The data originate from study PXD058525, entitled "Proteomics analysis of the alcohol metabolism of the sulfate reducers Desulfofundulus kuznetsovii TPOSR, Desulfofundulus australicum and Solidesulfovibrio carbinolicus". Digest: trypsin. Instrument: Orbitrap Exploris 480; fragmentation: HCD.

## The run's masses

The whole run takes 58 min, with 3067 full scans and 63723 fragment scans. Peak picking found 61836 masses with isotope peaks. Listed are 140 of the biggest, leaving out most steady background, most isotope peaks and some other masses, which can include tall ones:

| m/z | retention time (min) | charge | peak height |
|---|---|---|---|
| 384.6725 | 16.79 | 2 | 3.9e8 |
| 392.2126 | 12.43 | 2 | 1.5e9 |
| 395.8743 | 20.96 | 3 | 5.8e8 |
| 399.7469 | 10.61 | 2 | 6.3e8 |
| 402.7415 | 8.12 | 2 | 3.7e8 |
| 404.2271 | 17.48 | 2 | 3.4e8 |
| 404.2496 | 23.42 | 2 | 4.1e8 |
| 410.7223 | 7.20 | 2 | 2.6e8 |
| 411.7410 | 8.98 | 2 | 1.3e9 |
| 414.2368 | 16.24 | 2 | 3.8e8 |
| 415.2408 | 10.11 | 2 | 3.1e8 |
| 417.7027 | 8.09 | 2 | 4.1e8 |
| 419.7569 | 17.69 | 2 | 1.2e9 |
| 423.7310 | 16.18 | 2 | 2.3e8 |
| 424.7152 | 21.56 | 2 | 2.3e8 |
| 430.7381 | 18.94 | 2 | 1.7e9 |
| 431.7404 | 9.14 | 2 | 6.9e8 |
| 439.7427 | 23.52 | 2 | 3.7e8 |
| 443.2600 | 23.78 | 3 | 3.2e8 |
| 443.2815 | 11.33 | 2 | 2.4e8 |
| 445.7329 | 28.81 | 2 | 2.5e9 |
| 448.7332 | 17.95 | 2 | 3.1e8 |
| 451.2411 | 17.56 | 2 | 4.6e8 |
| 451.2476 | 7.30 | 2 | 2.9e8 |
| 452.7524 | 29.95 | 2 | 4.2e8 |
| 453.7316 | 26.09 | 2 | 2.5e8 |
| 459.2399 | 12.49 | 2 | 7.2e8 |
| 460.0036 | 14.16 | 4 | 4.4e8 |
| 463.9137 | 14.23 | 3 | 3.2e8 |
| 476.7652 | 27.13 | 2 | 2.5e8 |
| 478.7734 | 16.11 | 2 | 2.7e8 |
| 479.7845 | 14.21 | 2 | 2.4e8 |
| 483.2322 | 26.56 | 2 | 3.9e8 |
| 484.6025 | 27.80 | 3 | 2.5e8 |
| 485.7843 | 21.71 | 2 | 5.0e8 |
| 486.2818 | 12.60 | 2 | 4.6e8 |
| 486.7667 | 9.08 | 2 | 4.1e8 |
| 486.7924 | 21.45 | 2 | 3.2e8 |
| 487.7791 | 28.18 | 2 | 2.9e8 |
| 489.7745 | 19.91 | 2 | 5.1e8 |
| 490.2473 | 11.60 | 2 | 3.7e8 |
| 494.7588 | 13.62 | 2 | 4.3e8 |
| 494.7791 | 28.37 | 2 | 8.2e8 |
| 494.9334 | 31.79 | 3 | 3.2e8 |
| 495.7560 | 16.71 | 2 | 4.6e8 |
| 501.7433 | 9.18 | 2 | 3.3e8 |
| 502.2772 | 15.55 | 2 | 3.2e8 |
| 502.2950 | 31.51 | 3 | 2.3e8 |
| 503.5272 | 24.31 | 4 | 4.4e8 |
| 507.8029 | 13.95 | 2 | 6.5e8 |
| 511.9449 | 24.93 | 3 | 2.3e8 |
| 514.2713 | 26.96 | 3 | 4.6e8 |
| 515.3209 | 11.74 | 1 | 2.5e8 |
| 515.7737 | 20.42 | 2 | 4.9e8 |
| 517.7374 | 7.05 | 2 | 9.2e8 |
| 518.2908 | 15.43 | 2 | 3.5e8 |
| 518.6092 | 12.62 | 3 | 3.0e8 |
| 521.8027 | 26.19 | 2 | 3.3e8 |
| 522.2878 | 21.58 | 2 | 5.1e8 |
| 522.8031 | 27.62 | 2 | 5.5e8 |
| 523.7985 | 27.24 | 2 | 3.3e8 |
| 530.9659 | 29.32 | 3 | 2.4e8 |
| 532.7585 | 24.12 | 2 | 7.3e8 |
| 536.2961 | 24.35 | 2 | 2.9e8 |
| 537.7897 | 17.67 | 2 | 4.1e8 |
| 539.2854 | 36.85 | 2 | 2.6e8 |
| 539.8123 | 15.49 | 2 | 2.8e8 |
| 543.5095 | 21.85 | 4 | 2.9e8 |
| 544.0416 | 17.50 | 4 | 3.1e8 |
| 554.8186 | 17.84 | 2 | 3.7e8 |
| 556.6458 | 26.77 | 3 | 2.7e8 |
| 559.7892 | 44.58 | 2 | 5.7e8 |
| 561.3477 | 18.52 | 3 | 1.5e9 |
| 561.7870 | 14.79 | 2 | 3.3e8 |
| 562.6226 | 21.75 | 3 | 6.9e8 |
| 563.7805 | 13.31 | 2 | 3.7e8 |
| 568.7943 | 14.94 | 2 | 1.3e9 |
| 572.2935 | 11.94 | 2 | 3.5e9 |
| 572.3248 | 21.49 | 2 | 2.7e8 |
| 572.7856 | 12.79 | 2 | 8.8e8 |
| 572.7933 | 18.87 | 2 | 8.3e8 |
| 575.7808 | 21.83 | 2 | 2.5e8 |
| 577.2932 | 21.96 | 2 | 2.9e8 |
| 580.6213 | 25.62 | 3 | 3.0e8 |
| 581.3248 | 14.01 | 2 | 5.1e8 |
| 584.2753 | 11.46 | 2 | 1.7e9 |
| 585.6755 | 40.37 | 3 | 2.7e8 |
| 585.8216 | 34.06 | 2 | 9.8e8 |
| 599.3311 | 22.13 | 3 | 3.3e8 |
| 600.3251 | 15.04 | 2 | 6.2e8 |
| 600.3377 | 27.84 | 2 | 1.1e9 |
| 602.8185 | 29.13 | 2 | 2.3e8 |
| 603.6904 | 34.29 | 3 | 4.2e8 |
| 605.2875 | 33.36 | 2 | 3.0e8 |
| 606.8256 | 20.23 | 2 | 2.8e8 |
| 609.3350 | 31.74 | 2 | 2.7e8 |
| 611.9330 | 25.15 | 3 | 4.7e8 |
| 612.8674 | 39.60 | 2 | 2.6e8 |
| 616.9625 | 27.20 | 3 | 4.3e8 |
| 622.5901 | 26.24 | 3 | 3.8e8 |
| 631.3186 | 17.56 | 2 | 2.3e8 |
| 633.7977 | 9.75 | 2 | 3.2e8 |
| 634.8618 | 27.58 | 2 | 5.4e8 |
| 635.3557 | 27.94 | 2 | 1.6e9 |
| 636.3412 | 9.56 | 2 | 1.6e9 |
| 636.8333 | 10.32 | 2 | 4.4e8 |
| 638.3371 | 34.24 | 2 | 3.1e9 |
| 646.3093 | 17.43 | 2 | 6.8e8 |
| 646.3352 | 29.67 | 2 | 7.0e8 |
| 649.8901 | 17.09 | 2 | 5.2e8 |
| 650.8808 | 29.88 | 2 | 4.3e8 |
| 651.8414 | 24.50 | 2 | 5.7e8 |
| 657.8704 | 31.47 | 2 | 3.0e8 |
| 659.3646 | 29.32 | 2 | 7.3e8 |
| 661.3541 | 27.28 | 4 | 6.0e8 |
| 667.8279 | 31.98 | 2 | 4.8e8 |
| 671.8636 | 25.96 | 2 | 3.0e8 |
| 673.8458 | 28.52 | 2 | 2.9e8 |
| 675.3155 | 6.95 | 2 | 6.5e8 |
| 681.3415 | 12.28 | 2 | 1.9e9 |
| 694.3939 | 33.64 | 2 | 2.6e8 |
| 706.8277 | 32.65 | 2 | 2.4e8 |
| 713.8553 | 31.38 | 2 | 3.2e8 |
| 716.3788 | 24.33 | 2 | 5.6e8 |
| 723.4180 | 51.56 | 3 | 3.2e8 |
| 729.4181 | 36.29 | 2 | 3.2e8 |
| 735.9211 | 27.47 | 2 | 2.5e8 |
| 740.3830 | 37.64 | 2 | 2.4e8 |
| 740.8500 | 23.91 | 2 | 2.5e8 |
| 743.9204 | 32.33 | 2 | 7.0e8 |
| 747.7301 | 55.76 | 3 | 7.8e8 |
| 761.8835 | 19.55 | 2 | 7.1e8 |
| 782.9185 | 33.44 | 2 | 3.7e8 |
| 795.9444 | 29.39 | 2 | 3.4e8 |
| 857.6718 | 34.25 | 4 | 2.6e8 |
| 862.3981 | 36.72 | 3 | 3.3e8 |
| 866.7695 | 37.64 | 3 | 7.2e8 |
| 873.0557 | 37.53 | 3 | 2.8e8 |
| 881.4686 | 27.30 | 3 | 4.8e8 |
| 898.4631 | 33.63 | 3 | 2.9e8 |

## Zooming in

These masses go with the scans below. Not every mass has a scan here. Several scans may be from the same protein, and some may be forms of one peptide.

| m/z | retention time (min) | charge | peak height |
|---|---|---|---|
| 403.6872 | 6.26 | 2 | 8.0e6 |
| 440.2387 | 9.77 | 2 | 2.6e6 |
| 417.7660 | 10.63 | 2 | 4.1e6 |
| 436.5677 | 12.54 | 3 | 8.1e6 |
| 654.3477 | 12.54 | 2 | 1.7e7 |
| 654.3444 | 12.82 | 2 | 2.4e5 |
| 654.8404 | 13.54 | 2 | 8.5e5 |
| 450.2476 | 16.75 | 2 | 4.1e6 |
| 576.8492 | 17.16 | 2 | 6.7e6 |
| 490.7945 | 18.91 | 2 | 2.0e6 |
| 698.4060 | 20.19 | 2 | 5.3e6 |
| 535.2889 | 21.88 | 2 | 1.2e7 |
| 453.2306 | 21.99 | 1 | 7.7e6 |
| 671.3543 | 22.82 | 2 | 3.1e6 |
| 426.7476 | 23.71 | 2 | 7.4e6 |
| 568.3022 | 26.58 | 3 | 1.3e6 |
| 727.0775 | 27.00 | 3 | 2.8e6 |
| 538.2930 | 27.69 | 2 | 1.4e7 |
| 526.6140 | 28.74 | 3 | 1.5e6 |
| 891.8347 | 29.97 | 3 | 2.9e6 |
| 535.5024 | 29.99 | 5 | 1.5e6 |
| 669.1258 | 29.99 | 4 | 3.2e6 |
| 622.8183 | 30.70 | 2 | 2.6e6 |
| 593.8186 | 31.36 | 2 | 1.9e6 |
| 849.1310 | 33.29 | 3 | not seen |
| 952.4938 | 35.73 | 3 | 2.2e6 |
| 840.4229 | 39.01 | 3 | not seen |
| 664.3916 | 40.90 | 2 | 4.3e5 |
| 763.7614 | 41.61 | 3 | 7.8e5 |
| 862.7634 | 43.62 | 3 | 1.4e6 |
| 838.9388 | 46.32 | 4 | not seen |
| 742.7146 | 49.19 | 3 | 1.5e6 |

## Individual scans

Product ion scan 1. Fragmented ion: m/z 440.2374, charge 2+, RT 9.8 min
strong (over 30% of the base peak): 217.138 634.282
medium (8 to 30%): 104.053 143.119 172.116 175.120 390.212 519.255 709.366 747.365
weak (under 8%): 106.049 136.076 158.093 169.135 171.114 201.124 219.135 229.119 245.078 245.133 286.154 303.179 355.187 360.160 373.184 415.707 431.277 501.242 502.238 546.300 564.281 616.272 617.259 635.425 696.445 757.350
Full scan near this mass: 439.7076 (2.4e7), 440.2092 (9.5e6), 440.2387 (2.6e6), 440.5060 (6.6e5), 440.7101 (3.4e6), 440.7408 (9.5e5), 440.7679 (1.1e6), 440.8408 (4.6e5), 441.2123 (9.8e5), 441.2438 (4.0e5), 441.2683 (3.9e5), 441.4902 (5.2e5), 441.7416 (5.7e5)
Peptide call: GLYDQKR
Probability: 0.90
Lower-ranked matches: n/a
What each peak is: 136.076 = imm(Y), 143.119 = a2, 158.093 = y1-NH3, 171.114 = b2, 175.120 = y1, 355.187 = y5++, 431.277 = y3, 546.300 = y4, 709.366 = y5
Probably co-isolated: MIDESQR [z=2] - 245.133 = b2, 303.179 = y2, 360.160 = b3, 390.212 = y3, 519.255 = y4, 634.282 = y5, 747.365 = y6

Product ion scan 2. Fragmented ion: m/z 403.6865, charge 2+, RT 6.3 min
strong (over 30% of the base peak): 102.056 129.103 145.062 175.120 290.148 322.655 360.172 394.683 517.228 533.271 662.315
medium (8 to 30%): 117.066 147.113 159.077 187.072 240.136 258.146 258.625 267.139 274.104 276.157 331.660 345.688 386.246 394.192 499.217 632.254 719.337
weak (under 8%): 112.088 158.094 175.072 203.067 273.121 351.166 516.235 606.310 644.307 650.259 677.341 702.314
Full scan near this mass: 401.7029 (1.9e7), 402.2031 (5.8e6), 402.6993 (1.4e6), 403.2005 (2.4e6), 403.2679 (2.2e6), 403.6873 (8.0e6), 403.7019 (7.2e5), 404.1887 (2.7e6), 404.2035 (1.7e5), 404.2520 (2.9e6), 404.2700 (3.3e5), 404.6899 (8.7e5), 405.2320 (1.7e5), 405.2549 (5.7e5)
Peptide call: SGEKDDR
Probability: 0.80
Lower-ranked matches: n/a
What each peak is: 102.056 = imm(E), 112.088 = imm(R-NH3), 117.066 = a2, 145.062 = b2, 158.094 = y1-NH3, 159.077 = internal GE-CO, 175.120 = y1, 187.072 = internal GE, 240.136 = internal EK-H2O, 258.146 = internal EK, 258.625 = y4-NH3++, 267.139 = y4++, 273.121 = y2-NH3, 274.104 = b3, 290.148 = y2, 322.655 = y5-H2O++, 331.660 = y5++, 351.166 = y6-H2O++, 360.172 = y6++, 394.683 = precursor-H2O++, 499.217 = b5-H2O, 517.228 = b5, 533.271 = y4, 632.254 = b6, 644.307 = y5-H2O, 662.315 = y5, 702.314 = y6-NH3, 719.337 = y6

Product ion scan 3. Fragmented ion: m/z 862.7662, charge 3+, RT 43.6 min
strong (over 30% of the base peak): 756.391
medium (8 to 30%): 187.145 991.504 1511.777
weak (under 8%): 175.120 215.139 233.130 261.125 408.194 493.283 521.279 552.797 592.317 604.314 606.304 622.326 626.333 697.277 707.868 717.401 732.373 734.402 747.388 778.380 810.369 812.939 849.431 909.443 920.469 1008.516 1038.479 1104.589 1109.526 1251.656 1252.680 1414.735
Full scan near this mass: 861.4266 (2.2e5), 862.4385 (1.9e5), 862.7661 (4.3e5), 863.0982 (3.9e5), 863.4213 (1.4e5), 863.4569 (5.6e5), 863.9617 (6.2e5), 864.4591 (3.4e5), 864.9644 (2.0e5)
Peptide call: LSGLFTSKETNEAVAEVLDEYDR
Probability: 0.90
Lower-ranked matches: n/a
What each peak is: 175.120 = y1, 697.277 = y5, 810.369 = y6, 909.443 = y7, 1038.479 = y8, 1109.526 = y9

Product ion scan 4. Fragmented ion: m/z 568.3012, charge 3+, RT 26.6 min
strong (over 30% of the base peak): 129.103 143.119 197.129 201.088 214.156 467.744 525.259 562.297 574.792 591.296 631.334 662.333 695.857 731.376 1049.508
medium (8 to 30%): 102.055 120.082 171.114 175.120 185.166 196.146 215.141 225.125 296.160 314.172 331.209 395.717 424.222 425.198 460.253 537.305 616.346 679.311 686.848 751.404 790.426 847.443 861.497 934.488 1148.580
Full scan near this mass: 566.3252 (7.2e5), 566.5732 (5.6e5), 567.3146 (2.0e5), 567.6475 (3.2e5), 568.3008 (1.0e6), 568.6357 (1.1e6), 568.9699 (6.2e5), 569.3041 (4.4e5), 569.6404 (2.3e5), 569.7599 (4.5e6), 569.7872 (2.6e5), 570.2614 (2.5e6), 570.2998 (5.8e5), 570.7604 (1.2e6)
Peptide call: QLAELVDSGKAMEGVR
Probability: 0.99
Lower-ranked matches: n/a
What each peak is: 102.055 = imm(E), 175.120 = y1, 201.088 = internal AE, 214.156 = a2, 225.125 = b2-NH3, 296.160 = b3-NH3, 314.172 = internal LAE, 331.209 = y3, 395.717 = y7++, 460.253 = y4, 467.744 = y9++, 525.259 = y10++, 537.305 = b5-H2O, 562.297 = precursor-H2O+++, 574.792 = y11++, 591.296 = y5, 631.334 = y12++, 662.333 = y6, 686.848 = b13++, 695.857 = y13++, 731.376 = y14++, 751.404 = b7-H2O, 790.426 = y7, 847.443 = y8, 934.488 = y9, 1049.508 = y10, 1148.580 = y11

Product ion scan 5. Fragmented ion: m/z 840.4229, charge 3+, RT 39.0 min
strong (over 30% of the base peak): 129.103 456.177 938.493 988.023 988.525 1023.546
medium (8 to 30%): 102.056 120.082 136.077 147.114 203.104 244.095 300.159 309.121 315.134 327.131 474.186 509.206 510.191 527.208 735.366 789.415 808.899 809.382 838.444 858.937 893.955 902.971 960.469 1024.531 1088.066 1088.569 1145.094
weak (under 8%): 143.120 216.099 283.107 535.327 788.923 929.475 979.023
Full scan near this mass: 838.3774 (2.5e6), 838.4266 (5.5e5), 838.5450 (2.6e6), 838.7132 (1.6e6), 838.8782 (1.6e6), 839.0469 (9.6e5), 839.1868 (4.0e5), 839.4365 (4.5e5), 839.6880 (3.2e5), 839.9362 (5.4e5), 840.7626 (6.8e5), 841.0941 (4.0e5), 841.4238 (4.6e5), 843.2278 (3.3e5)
Peptide call: ETNEAVAEVLDEYDRHIQFIK
Probability: 0.99
Lower-ranked matches: n/a
What each peak is: 102.056 = a1, 120.082 = imm(F), 129.103 = y1-H2O, 136.077 = imm(Y), 147.114 = y1, 203.104 = a2, 216.099 = internal TN, 244.095 = internal NE, 300.159 = internal EAV, 315.134 = internal NEA, 327.131 = b3-H2O, 456.177 = b4-H2O, 474.186 = b4, 527.208 = b5-H2O, 535.327 = y4, 788.923 = y12++, 838.444 = y13++, 902.971 = y14++, 929.475 = y15-H2O++, 938.493 = y15++, 979.023 = y16-H2O++, 988.023 = y16++, 988.525 = y16++ isotope, 1023.546 = y17++, 1088.066 = y18++, 1088.569 = y18++ isotope, 1145.094 = y19++

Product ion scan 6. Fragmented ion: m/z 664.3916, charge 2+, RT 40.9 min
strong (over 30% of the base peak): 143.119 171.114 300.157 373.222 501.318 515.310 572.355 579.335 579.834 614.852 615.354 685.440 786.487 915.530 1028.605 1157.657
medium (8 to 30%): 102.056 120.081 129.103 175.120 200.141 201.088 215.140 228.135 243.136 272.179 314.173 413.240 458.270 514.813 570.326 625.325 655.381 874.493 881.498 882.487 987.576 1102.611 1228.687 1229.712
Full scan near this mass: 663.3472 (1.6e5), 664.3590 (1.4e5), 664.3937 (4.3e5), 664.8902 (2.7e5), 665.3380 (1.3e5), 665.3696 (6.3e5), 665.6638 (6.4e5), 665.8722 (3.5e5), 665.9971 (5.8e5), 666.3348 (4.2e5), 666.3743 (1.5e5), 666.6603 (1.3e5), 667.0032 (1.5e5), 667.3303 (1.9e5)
Peptide call: no peptide assigned

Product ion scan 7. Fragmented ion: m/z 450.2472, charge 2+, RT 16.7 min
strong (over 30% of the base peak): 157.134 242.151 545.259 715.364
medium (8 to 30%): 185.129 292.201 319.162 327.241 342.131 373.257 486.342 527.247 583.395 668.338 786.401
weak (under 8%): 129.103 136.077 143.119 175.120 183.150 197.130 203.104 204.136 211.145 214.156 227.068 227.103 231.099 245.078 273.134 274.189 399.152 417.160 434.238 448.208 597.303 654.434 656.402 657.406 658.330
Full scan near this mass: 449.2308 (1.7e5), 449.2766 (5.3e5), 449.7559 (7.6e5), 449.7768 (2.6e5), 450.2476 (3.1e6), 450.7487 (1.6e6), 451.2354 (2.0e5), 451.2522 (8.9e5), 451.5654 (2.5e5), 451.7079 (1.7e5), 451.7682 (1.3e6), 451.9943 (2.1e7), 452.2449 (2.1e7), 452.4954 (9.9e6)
Peptide call: LAGLPEDGK
Probability: 0.99
Lower-ranked matches: n/a
What each peak is: 129.103 = y1-H2O, 157.134 = a2, 183.150 = internal LP-CO, 185.129 = b2, 204.136 = y2, 211.145 = internal LP, 214.156 = a3, 227.068 = internal ED-H2O, 227.103 = internal PE, 242.151 = b3, 245.078 = internal ED, 273.134 = y5++, 319.162 = y3, 342.131 = internal PED, 399.152 = internal PEDG, 448.208 = y4, 527.247 = y5-H2O, 545.259 = y5, 715.364 = y7, 786.401 = y8

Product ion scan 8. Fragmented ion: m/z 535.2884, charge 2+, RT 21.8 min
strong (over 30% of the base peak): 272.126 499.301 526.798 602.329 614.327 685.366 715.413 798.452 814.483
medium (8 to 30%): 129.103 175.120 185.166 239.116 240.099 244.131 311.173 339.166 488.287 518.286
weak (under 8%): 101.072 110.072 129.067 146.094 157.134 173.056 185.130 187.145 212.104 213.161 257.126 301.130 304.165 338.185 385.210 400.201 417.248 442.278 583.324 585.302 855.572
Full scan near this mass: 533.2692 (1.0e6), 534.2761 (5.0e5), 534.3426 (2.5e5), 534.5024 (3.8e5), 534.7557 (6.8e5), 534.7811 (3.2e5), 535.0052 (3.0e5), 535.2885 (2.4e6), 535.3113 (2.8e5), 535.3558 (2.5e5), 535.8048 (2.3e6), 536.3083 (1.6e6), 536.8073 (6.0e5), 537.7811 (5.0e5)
Peptide call: GDVLADGPGIR
Probability: 0.99
Lower-ranked matches: n/a
What each peak is: 157.134 = internal LA-CO, 173.056 = b2, 175.120 = y1, 185.130 = internal LA, 185.166 = internal VL-CO, 212.104 = internal GPG, 213.161 = internal VL, 244.131 = a3, 272.126 = b3, 385.210 = b4, 442.278 = y4, 499.301 = y5, 614.327 = y6, 685.366 = y7, 798.452 = y8

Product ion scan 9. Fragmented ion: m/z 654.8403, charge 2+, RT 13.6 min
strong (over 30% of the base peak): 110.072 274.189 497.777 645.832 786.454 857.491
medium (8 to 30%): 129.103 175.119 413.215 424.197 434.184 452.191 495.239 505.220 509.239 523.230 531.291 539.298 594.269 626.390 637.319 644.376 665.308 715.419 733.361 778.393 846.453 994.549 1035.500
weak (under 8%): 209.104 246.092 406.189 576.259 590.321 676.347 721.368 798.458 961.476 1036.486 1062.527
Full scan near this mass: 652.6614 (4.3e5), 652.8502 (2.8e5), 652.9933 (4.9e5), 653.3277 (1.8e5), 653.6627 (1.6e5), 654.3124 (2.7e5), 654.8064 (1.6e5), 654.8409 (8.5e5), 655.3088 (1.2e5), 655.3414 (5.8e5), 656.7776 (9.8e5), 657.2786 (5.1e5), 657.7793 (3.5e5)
Peptide call: EGQHAAAIAAN[+0.9840]VR
Probability: 0.99
Lower-ranked matches: n/a
What each peak is: 110.072 = imm(H), 175.119 = y1, 209.104 = internal HA, 274.189 = y2, 424.197 = a4, 434.184 = b4-H2O, 452.191 = b4, 497.777 = y10++, 505.220 = b5-H2O, 509.239 = b11-H2O++, 523.230 = b5, 531.291 = y5, 576.259 = b6-H2O, 590.321 = y12++, 594.269 = b6, 644.376 = y6, 645.832 = precursor-H2O++, 665.308 = b7, 715.419 = y7, 778.393 = b8, 786.454 = y8, 857.491 = y9, 994.549 = y10, 1035.500 = b11

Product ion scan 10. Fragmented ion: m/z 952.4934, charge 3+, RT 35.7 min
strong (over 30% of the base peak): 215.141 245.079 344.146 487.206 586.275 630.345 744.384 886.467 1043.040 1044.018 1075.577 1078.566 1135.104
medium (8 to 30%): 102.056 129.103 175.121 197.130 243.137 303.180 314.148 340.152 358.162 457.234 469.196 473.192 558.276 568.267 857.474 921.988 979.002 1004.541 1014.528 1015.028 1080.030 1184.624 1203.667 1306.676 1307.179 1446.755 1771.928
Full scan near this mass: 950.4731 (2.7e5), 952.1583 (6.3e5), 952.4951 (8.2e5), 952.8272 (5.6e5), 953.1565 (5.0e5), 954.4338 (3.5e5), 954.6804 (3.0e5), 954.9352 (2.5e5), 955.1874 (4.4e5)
Peptide call: EIDEVIAGANAPLDENKAFINPMVGAR selected as M+1
Probability: 0.99
Lower-ranked matches: n/a
What each peak is: 102.056 = a1, 175.121 = y1, 215.141 = a2, 243.137 = b2, 245.079 = internal DE, 303.180 = y3, 314.148 = internal AGAN, 340.152 = b3-H2O, 344.146 = internal DEV, 358.162 = b3, 457.234 = internal IDEV, 469.196 = b4-H2O, 487.206 = b4, 568.267 = b5-H2O, 586.275 = b5, 630.345 = y6, 744.384 = y7, 857.474 = y8, 886.467 = y16++, 921.988 = y17++, 979.002 = y18++, 1004.541 = y9, 1014.528 = y19++, 1015.028 = y19++ isotope, 1043.040 = y20++, 1075.577 = y10, 1078.566 = y21++, 1135.104 = y22++, 1184.624 = y23++, 1203.667 = y11, 1306.676 = y25++, 1307.179 = y25++ isotope, 1446.755 = y13, 1771.928 = y16

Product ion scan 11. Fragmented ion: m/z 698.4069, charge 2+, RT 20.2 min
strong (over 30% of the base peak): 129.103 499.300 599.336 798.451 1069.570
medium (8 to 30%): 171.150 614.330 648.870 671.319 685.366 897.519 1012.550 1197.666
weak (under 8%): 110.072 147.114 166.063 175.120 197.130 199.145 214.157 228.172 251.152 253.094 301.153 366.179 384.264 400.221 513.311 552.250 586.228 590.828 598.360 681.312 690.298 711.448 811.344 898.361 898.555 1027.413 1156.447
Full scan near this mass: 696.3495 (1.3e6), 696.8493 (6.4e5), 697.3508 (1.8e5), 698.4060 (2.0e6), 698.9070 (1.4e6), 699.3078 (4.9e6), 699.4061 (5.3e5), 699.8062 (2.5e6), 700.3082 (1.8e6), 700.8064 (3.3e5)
Compared with scan 8, the neutral mass is about 326.24 Da heavier. Recurring here: that scan's y1, y5, y6, y7 and y8. Shifted by that mass: that scan's b3 to 598.360 (b6 here), b4 to 711.448 (b7 here).
Peptide call: VVKGDVLADGPGIR
Probability: 0.99
Lower-ranked matches: n/a
What each peak is: 171.150 = a2, 175.120 = y1, 199.145 = b2, 228.172 = internal VK, 301.153 = internal KGD, 384.264 = b4, 400.221 = internal VKGD, 499.300 = y5, 590.828 = y12-NH3++, 598.360 = b6, 599.336 = y12++, 614.330 = y6, 648.870 = y13++, 685.366 = y7, 711.448 = b7, 798.451 = y8, 1012.550 = y10, 1069.570 = y11, 1197.666 = y12

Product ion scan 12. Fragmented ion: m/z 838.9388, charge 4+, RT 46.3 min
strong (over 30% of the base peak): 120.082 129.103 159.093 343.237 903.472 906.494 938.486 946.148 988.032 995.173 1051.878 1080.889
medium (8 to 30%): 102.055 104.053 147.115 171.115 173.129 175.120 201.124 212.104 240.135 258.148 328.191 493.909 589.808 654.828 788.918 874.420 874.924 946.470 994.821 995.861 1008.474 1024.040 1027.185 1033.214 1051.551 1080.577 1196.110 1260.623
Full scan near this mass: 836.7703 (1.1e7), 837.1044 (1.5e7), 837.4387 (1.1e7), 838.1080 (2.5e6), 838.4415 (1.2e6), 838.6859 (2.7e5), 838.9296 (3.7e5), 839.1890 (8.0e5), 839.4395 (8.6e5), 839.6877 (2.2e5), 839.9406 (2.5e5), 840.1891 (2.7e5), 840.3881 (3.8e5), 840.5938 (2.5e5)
Relative to scan 5, this peptide measures about 833.48 Da heavier. Shared peaks include that scan's y1, y12++, y15++ and y16++.
Peptide call: LSGLFTSKETNEAVAEVLDEYDRHIQFIK
Probability: 0.90
Lower-ranked matches: n/a
What each peak is: 102.055 = imm(E), 120.082 = imm(F), 129.103 = y1-H2O, 147.115 = y1, 173.129 = a2, 201.124 = b2, 240.135 = b3-H2O, 258.148 = b3, 328.191 = internal VLD, 589.808 = b11++, 788.918 = y12++, 938.486 = y15++, 946.470 = b9-NH3, 988.032 = y16++, 994.821 = y25+++, 1051.551 = y27+++, 1051.878 = y27+++ isotope, 1080.577 = y28+++

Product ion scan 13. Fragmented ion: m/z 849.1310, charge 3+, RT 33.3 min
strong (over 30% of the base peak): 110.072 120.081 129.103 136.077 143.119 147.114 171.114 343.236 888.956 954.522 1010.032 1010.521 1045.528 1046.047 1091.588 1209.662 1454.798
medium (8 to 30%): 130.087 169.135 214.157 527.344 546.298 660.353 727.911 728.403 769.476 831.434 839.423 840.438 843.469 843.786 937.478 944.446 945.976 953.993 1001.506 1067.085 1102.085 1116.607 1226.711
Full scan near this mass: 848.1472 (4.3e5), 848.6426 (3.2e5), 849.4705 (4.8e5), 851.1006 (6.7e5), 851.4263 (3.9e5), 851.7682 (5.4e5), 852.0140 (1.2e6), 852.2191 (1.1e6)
Peptide call: KGEVLLEANHPMTQEVLEALPVK
Probability: 0.90
Lower-ranked matches: n/a
What each peak is: 110.072 = imm(H), 129.103 = y1-H2O, 130.087 = y1-NH3, 147.114 = y1, 343.236 = y3, 546.298 = b10++, 660.353 = b12++, 727.911 = y13++, 769.476 = y7, 839.423 = b15++, 843.469 = precursor-NH3+++, 888.956 = b16++, 954.522 = b9, 1001.506 = b18-NH3++, 1010.032 = b18++, 1045.528 = b19++, 1091.588 = b10, 1102.085 = b20++, 1209.662 = y11-NH3, 1226.711 = y11, 1454.798 = y13

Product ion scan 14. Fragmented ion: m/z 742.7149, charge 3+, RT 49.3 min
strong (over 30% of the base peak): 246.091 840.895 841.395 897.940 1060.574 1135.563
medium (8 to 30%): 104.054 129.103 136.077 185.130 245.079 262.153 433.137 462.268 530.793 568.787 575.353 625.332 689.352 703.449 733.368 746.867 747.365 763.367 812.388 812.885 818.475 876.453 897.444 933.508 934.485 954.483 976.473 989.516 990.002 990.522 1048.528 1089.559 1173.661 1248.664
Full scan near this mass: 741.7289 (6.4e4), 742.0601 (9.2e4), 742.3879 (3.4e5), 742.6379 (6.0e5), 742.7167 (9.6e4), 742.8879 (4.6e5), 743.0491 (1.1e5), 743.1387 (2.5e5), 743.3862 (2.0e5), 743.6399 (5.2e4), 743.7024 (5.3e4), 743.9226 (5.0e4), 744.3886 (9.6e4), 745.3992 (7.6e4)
Peptide call: MNIGQILETHLGWAGMELGR
Probability: 0.90
Lower-ranked matches: n/a
What each peak is: 104.054 = imm(M), 246.091 = b2, 733.368 = y7, 934.485 = y17++, 976.473 = y9, 1089.559 = y10
Probably co-isolated: YKDLQDIIAILGMDELSDDDKLTVSR [z=4] - 262.153 = y2, 462.268 = y4, 575.353 = y5, 703.449 = y6, 763.367 = b6, 818.475 = y7, 876.453 = b7, 933.508 = y8, 1048.528 = y9, 1060.574 = b9, 1135.563 = y10, 1173.661 = b10

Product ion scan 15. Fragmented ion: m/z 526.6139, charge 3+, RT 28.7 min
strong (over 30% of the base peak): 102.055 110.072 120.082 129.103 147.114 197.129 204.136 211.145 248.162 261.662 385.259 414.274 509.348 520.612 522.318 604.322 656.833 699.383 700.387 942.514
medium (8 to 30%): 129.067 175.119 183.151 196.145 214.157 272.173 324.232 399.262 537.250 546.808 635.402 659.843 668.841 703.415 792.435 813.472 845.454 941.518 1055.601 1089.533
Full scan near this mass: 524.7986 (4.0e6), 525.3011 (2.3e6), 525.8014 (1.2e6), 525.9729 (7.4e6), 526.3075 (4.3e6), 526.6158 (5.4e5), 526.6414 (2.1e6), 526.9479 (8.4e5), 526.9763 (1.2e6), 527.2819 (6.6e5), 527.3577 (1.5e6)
Peptide call: QIEDFELARLDTK
Probability: 0.99
Lower-ranked matches: n/a
What each peak is: 102.055 = imm(E), 120.082 = imm(F), 129.103 = y1-H2O, 147.114 = y1, 214.157 = a2, 248.162 = y2, 520.612 = precursor-H2O+++, 546.808 = y9++, 604.322 = y10++, 656.833 = b11-H2O++, 659.843 = y11-H2O++, 668.841 = y11++, 703.415 = y6
Probably co-isolated: ASLRDGVLELHLPR [z=3] - 175.119 = y1, 272.173 = y2, 385.259 = y3, 522.318 = y4, 635.402 = y5, 699.383 = b7

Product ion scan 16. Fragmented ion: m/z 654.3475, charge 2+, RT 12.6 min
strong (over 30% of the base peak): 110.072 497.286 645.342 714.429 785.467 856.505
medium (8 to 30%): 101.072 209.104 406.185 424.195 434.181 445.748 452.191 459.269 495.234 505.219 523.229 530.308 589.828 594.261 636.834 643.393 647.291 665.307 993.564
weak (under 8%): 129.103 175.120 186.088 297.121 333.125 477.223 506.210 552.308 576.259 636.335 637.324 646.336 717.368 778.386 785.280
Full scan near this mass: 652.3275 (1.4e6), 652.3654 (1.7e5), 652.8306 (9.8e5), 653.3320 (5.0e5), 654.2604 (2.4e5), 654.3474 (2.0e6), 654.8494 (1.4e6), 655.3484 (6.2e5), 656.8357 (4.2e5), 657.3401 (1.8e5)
Against scan 9, this peptide measures about 0.99 Da lighter. Shared peaks include that scan's b4, b5, b6, b7, b8 and y1. Moved by the same mass: scan 9's y5 to 530.308, y6 to 643.393, y7 to 714.429, y8 to 785.467, y9 to 856.505.
Peptide call: EGQHAAAIAANVR
Probability: 0.99
Lower-ranked matches: n/a
What each peak is: 101.072 = imm(Q), 110.072 = imm(H), 175.120 = y1, 186.088 = internal GQ, 209.104 = internal HA, 297.121 = b3-H2O, 424.195 = a4, 434.181 = b4-H2O, 452.191 = b4, 459.269 = y4, 495.234 = a5, 497.286 = y10++, 505.219 = b5-H2O, 523.229 = b5, 530.308 = y5, 576.259 = b6-H2O, 589.828 = y12++, 594.261 = b6, 643.393 = y6, 645.342 = precursor-H2O++, 647.291 = b7-H2O, 665.307 = b7, 714.429 = y7, 778.386 = b8, 785.467 = y8, 856.505 = y9, 993.564 = y10

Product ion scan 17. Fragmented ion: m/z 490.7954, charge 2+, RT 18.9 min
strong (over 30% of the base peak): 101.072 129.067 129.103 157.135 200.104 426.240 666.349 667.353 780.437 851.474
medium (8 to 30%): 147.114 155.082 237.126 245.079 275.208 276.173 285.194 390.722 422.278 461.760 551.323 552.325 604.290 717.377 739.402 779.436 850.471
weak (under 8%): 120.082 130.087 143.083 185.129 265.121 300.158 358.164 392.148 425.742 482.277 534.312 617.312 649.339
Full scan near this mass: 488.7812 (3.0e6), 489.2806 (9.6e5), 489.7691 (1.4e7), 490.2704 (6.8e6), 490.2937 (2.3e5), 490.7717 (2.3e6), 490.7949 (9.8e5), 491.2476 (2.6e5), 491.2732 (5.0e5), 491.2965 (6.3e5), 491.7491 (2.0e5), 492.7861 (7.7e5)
Peptide call: KLSGLFTSK
Probability: 0.90
Lower-ranked matches: n/a
What each peak is: 120.082 = imm(F), 129.103 = y1-H2O, 130.087 = y1-NH3, 147.114 = y1, 482.277 = precursor-NH3++, 739.402 = y7

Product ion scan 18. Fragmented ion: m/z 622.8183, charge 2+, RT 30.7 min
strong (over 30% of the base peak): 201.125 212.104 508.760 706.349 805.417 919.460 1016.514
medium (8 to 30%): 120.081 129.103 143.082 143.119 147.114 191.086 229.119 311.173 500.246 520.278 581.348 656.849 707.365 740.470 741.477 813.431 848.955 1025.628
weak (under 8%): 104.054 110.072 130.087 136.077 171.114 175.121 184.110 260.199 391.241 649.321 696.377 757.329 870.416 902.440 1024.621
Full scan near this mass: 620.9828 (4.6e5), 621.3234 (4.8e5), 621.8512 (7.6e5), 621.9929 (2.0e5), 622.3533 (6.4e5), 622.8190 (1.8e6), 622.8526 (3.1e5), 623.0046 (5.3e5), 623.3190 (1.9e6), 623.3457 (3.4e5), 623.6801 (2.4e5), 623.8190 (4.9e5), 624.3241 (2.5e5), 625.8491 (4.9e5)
Peptide call: DIPNVGEEMLK
Probability: 0.99
Lower-ranked matches: n/a
What each peak is: 104.054 = imm(M), 129.103 = y1-H2O, 130.087 = y1-NH3, 147.114 = y1, 184.110 = internal PN-CO, 201.125 = a2, 212.104 = internal PN, 229.119 = b2, 260.199 = y2, 311.173 = internal PNV, 391.241 = y3, 500.246 = y9-NH3++, 508.760 = y9++, 520.278 = y4, 649.321 = y5, 706.349 = y6, 805.417 = y7, 902.440 = y8-NH3, 919.460 = y8, 1016.514 = y9

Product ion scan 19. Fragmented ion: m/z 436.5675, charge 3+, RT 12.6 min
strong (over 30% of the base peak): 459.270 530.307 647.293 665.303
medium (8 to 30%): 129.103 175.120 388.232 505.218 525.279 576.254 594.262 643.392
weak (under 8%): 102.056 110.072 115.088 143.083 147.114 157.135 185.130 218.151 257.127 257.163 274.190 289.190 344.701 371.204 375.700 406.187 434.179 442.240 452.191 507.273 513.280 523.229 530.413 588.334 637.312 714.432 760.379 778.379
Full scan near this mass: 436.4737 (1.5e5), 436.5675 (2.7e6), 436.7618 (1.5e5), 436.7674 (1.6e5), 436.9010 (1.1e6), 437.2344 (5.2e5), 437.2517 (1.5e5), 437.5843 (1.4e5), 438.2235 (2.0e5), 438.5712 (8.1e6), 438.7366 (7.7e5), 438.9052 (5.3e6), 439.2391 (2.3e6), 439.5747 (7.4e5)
The same neutral mass as scan 16, at another charge and at about the same time. Recurring here: scan 16's b5, b6, b7, y1, y4, y5, y6 and y7.
Peptide call: EGQHAAAIAANVR
Probability: 0.99
Lower-ranked matches: n/a
What each peak is: 102.056 = a1, 110.072 = imm(H), 115.088 = internal AA-CO, 143.083 = internal AA, 157.135 = internal AI-CO, 175.120 = y1, 185.130 = internal AI, 257.127 = internal AAN, 257.163 = y2-NH3, 274.190 = y2, 371.204 = y3-NH3, 388.232 = y3, 434.179 = b4-H2O, 442.240 = y4-NH3, 452.191 = b4, 459.270 = y4, 505.218 = b5-H2O, 513.280 = y5-NH3, 523.229 = b5, 530.307 = y5, 576.254 = b6-H2O, 594.262 = b6, 637.312 = a7, 643.392 = y6, 647.293 = b7-H2O, 665.303 = b7, 714.432 = y7, 760.379 = b8-H2O

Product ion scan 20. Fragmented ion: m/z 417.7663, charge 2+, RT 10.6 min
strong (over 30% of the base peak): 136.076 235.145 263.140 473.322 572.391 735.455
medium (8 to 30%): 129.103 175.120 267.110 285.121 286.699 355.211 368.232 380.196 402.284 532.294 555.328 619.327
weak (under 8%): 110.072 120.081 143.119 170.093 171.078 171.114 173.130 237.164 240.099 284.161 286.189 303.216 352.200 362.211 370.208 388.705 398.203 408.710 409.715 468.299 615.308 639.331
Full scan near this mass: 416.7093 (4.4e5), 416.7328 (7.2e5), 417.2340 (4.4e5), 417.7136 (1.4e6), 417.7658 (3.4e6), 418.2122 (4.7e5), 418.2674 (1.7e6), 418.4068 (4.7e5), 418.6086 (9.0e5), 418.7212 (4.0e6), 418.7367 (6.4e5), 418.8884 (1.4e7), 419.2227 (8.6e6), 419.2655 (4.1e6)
Peptide call: VYVAVKR
Probability: 0.99
Lower-ranked matches: n/a
What each peak is: 136.076 = imm(Y), 143.119 = internal VA-CO, 171.114 = internal VA, 175.120 = y1, 235.145 = a2, 237.164 = y4++, 263.140 = b2, 286.189 = y2-NH3, 286.699 = y5++, 303.216 = y2, 362.211 = b3, 368.232 = y6++, 402.284 = y3, 473.322 = y4, 572.391 = y5, 735.455 = y6

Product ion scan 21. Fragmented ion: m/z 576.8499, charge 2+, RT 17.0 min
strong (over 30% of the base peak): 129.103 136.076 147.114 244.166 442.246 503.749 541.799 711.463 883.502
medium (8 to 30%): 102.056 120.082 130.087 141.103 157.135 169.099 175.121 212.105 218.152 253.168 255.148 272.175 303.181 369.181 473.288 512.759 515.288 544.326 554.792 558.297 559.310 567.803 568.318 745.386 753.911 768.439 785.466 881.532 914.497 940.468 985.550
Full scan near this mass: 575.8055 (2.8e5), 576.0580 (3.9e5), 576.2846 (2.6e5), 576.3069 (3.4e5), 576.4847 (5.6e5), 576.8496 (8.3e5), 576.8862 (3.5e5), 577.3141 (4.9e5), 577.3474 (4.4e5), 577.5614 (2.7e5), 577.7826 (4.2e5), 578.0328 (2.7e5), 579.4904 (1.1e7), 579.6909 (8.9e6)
Peptide call: IRGDQVVIPR
Probability: 0.99
Lower-ranked matches: n/a
What each peak is: 175.121 = y1, 253.168 = b2-NH3, 255.148 = y2-NH3, 272.175 = y2, 442.246 = b4, 711.463 = y6, 768.439 = b7, 881.532 = b8, 883.502 = y8

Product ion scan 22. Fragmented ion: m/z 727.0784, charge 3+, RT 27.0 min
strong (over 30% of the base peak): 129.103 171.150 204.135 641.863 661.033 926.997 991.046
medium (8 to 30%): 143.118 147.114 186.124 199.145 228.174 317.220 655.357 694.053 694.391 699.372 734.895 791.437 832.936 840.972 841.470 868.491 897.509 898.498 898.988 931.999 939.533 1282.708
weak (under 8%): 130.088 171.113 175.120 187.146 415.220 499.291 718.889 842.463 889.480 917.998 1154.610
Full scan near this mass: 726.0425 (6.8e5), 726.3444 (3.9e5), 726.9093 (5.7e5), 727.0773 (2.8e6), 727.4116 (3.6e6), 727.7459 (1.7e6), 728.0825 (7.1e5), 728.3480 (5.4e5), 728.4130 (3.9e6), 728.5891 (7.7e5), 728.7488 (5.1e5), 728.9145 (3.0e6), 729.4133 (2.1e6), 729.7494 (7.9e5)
Compared with scan 11, this peptide measures about 783.41 Da heavier. Recurring here: that scan's b2. Moved by the same mass, divided by the ion's charge: that scan's y5 to 1282.708 (y13 here), y12++ to 991.046 (y20++ here).
Peptide call: VVKGDVLADGPGIRDGELALGK
Probability: 0.99
Lower-ranked matches: n/a
What each peak is: 129.103 = y1-H2O, 130.088 = y1-NH3, 143.118 = internal GI-CO, 147.114 = y1, 171.113 = internal GI, 171.150 = a2, 186.124 = y2-H2O, 199.145 = b2, 204.135 = y2, 228.174 = internal VK, 317.220 = y3, 499.291 = b5, 641.863 = y13++, 661.033 = y20+++, 694.053 = y21+++, 694.391 = y21+++ isotope, 699.372 = y14++, 734.895 = y15++, 791.437 = y16++, 840.972 = y17++, 841.470 = y17++ isotope, 889.480 = y18-H2O++, 897.509 = b9, 917.998 = y19-H2O++, 926.997 = y19++, 931.999 = b19++, 991.046 = y20++, 1282.708 = y13

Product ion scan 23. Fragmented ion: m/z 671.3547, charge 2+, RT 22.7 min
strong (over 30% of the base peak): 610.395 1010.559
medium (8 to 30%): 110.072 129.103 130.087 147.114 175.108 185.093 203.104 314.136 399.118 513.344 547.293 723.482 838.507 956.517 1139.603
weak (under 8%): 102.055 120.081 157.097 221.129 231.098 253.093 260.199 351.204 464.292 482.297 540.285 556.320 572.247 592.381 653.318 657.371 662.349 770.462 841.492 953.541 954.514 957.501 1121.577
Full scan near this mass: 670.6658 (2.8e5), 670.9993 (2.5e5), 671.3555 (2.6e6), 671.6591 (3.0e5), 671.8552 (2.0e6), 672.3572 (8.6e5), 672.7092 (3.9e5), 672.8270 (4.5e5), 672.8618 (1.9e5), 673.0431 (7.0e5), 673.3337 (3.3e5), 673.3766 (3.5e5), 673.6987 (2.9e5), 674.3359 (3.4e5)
Peptide call: TTEGDDLPPGVIK
Probability: 0.99
Lower-ranked matches: n/a
What each peak is: 102.055 = imm(E), 129.103 = y1-H2O, 130.087 = y1-NH3, 147.114 = y1, 157.097 = internal GV, 175.108 = a2, 185.093 = b2-H2O, 203.104 = b2, 231.098 = internal TE, 260.199 = y2, 314.136 = b3-H2O, 351.204 = internal PPGV, 464.292 = internal PPGVI, 513.344 = y5, 610.395 = y6, 662.349 = precursor-H2O++, 723.482 = y7, 838.507 = y8, 953.541 = y9, 1010.559 = y10, 1139.603 = y11

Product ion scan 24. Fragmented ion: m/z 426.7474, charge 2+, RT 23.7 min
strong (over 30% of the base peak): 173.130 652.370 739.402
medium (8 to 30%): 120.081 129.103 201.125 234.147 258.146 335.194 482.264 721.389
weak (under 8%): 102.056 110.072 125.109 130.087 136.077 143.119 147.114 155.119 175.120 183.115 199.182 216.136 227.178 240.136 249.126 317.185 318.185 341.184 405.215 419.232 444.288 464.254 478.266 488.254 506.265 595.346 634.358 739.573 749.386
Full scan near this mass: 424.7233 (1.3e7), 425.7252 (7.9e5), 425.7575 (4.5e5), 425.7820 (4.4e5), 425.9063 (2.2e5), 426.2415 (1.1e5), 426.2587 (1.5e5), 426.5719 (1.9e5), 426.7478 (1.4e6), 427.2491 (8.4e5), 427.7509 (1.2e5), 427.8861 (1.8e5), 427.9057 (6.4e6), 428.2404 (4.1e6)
Compared with scan 12, the neutral mass is about 2500.25 Da lighter. The peaks in common include that scan's b2, b3 and y1.
Peptide call: LSGLFTSK
Probability: 0.99
Lower-ranked matches: n/a
What each peak is: 120.081 = imm(F), 129.103 = y1-H2O, 130.087 = y1-NH3, 147.114 = y1, 173.130 = a2, 183.115 = b2-H2O, 201.125 = b2, 216.136 = y2-H2O, 234.147 = y2, 240.136 = b3-H2O, 249.126 = internal FT, 258.146 = b3, 317.185 = y3-H2O, 318.185 = internal GLF, 335.194 = y3, 405.215 = internal SGLF, 419.232 = internal GLFT, 464.254 = y4-H2O, 482.264 = y4, 595.346 = y5, 634.358 = y6-H2O, 652.370 = y6, 721.389 = y7-H2O, 739.402 = y7

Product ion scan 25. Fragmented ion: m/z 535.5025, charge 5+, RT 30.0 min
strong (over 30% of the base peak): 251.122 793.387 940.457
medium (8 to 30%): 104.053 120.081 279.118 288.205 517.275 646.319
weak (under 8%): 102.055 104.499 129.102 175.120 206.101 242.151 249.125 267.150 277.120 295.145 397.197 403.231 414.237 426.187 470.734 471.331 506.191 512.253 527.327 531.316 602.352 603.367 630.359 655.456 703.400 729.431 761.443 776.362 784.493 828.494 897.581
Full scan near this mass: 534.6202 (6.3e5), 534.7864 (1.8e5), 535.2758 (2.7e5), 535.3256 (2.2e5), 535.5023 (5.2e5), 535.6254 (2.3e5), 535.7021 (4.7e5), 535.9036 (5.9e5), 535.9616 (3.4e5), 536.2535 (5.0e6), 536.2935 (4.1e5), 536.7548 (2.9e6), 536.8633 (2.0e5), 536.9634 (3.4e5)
Peptide call: KGEVLLEANHPMTQEVLEALPVKK
Probability: 0.90
Lower-ranked matches: n/a
What each peak is: 102.055 = imm(E), 104.053 = imm(M), 129.102 = y1-H2O, 414.237 = b4, 471.331 = y4, 527.327 = b5, 655.456 = y6, 784.493 = y7, 897.581 = y8
Probably co-isolated: MFFENDIR [z=2] - 175.120 = y1, 279.118 = b2, 288.205 = y2, 403.231 = y3, 426.187 = b3, 517.275 = y4, 646.319 = y5, 793.387 = y6, 940.457 = y7

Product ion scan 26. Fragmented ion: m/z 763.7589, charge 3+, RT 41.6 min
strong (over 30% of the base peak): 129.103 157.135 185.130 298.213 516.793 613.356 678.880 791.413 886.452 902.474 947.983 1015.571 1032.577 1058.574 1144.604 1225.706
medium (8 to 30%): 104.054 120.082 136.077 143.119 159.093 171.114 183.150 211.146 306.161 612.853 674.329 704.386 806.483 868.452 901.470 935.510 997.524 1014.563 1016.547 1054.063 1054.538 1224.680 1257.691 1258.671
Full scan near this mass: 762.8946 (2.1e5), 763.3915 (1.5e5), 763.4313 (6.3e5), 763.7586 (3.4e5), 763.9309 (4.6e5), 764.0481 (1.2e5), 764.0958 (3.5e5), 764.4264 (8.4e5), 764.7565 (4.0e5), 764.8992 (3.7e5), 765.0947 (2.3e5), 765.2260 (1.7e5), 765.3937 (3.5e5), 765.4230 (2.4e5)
Peptide call: IVKGDNFLEAGLPESFNVLVK
Probability: 0.90
Lower-ranked matches: n/a
What each peak is: 120.082 = imm(F), 129.103 = y1-H2O, 516.793 = y9++, 806.483 = y7, 1014.563 = y9-H2O, 1015.571 = y9-H2O isotope, 1016.547 = b9, 1032.577 = y9, 1144.604 = b11, 1257.691 = b12

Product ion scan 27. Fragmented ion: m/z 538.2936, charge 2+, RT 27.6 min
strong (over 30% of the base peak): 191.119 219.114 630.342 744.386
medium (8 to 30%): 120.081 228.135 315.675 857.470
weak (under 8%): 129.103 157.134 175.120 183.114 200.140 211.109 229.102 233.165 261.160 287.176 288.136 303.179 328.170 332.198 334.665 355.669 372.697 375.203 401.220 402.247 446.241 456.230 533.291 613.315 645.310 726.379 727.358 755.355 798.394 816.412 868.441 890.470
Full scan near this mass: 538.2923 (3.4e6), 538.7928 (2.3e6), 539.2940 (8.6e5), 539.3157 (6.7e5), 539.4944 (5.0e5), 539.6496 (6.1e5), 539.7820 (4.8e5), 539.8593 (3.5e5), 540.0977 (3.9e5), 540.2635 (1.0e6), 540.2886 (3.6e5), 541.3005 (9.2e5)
Peptide call: AFINPMVGAR
Probability: 0.99
Lower-ranked matches: n/a
What each peak is: 120.081 = imm(F), 175.120 = y1, 191.119 = a2, 200.140 = internal IN-CO, 219.114 = b2, 228.135 = internal IN, 229.102 = internal PM, 233.165 = internal FI-CO, 261.160 = internal FI, 303.179 = y3, 315.675 = y6++, 328.170 = internal PMV, 332.198 = b3, 372.697 = y7++, 375.203 = internal FIN, 402.247 = y4, 446.241 = b4, 456.230 = internal INPM, 533.291 = y5, 613.315 = y6-NH3, 630.342 = y6, 727.358 = y7-NH3, 744.386 = y7, 857.470 = y8

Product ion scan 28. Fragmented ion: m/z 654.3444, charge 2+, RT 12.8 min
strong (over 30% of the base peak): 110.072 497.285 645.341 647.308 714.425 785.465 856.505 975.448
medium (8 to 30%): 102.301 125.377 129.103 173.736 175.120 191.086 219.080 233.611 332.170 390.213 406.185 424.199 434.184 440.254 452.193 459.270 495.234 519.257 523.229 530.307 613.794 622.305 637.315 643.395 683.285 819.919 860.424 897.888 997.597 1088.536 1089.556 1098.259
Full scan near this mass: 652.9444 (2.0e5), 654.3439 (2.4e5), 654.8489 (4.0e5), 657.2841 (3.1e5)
The same precursor as scan 16 and at about the same time. Recurring here: that scan's y1, y4, y5, y6, y7, y8, y9 and y10++.
Peptide call: EGQHAAAIAANVR
Probability: 0.90
Lower-ranked matches: n/a
What each peak is: 110.072 = imm(H), 175.120 = y1, 424.199 = a4, 434.184 = b4-H2O, 452.193 = b4, 459.270 = y4, 495.234 = a5, 497.285 = y10++, 523.229 = b5, 530.307 = y5, 643.395 = y6, 645.341 = precursor-H2O++, 714.425 = y7, 785.465 = y8, 856.505 = y9

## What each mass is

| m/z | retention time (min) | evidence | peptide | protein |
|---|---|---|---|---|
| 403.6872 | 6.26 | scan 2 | SGEKDDR (uncertain) | rpoB, if the peptide is right |
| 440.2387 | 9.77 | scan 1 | GLYDQKR | rpoB |
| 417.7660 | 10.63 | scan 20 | VYVAVKR | rpoB |
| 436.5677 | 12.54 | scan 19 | EGQHAAAIAANVR | rpoB |
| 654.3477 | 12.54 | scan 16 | EGQHAAAIAANVR | rpoB |
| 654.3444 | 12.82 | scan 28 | EGQHAAAIAANVR | rpoB |
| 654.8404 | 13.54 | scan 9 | EGQHAAAIAAN[+0.9840]VR | rpoB |
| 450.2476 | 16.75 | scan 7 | LAGLPEDGK | rpoB |
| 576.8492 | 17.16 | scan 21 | IRGDQVVIPR | rpoB |
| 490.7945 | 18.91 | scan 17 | KLSGLFTSK | rpoB |
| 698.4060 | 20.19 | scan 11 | VVKGDVLADGPGIR | rpoB |
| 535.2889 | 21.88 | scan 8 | GDVLADGPGIR | rpoB |
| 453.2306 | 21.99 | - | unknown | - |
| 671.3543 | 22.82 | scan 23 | TTEGDDLPPGVIK | rpoB |
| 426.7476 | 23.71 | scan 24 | LSGLFTSK | rpoB |
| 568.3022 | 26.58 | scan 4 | QLAELVDSGKAMEGVR | rpoB |
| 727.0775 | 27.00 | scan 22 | VVKGDVLADGPGIRDGELALGK | rpoB |
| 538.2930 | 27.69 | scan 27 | AFINPMVGAR | rpoB |
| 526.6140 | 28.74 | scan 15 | QIEDFELARLDTK | rpoB |
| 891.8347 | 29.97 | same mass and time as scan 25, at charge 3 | KGEVLLEANHPMTQEVLEALPVKK | rpoB |
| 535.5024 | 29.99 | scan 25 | KGEVLLEANHPMTQEVLEALPVKK | rpoB |
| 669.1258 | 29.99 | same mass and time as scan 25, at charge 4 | KGEVLLEANHPMTQEVLEALPVKK | rpoB |
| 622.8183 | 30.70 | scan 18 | DIPNVGEEMLK | rpoB |
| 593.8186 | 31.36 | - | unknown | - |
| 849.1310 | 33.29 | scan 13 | KGEVLLEANHPMTQEVLEALPVK | rpoB |
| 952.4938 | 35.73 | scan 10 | EIDEVIAGANAPLDENKAFINPMVGAR selected as M+1 | rpoB |
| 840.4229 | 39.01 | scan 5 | ETNEAVAEVLDEYDRHIQFIK | rpoB |
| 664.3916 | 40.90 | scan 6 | unknown | - |
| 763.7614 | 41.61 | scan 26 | IVKGDNFLEAGLPESFNVLVK | rpoB |
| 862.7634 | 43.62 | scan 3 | LSGLFTSKETNEAVAEVLDEYDR | rpoB |
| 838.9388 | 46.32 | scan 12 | LSGLFTSKETNEAVAEVLDEYDRHIQFIK | rpoB |
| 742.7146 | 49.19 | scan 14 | MNIGQILETHLGWAGMELGR | rpoB |

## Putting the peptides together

- Scans 1, 3, 4, 5, 7, 8, 9, 10, 11, 12, 13, 14, 15, 16, 17, 18, 19, 20, 21, 22, 23, 24, 25, 26, 27 and 28: 23 peptides of DNA-directed RNA polymerase subunit beta (rpoB, A0A4P6HLU9, Solidesulfovibrio carbinolicus). These scans cover residues 611-647, 777-798, 853-863, 947-972, 993-1052, 1055-1067, 1071-1077, 1126-1161, 1217-1225 and 1324-1344 of its 1369 residues. Scan 2 may belong here too.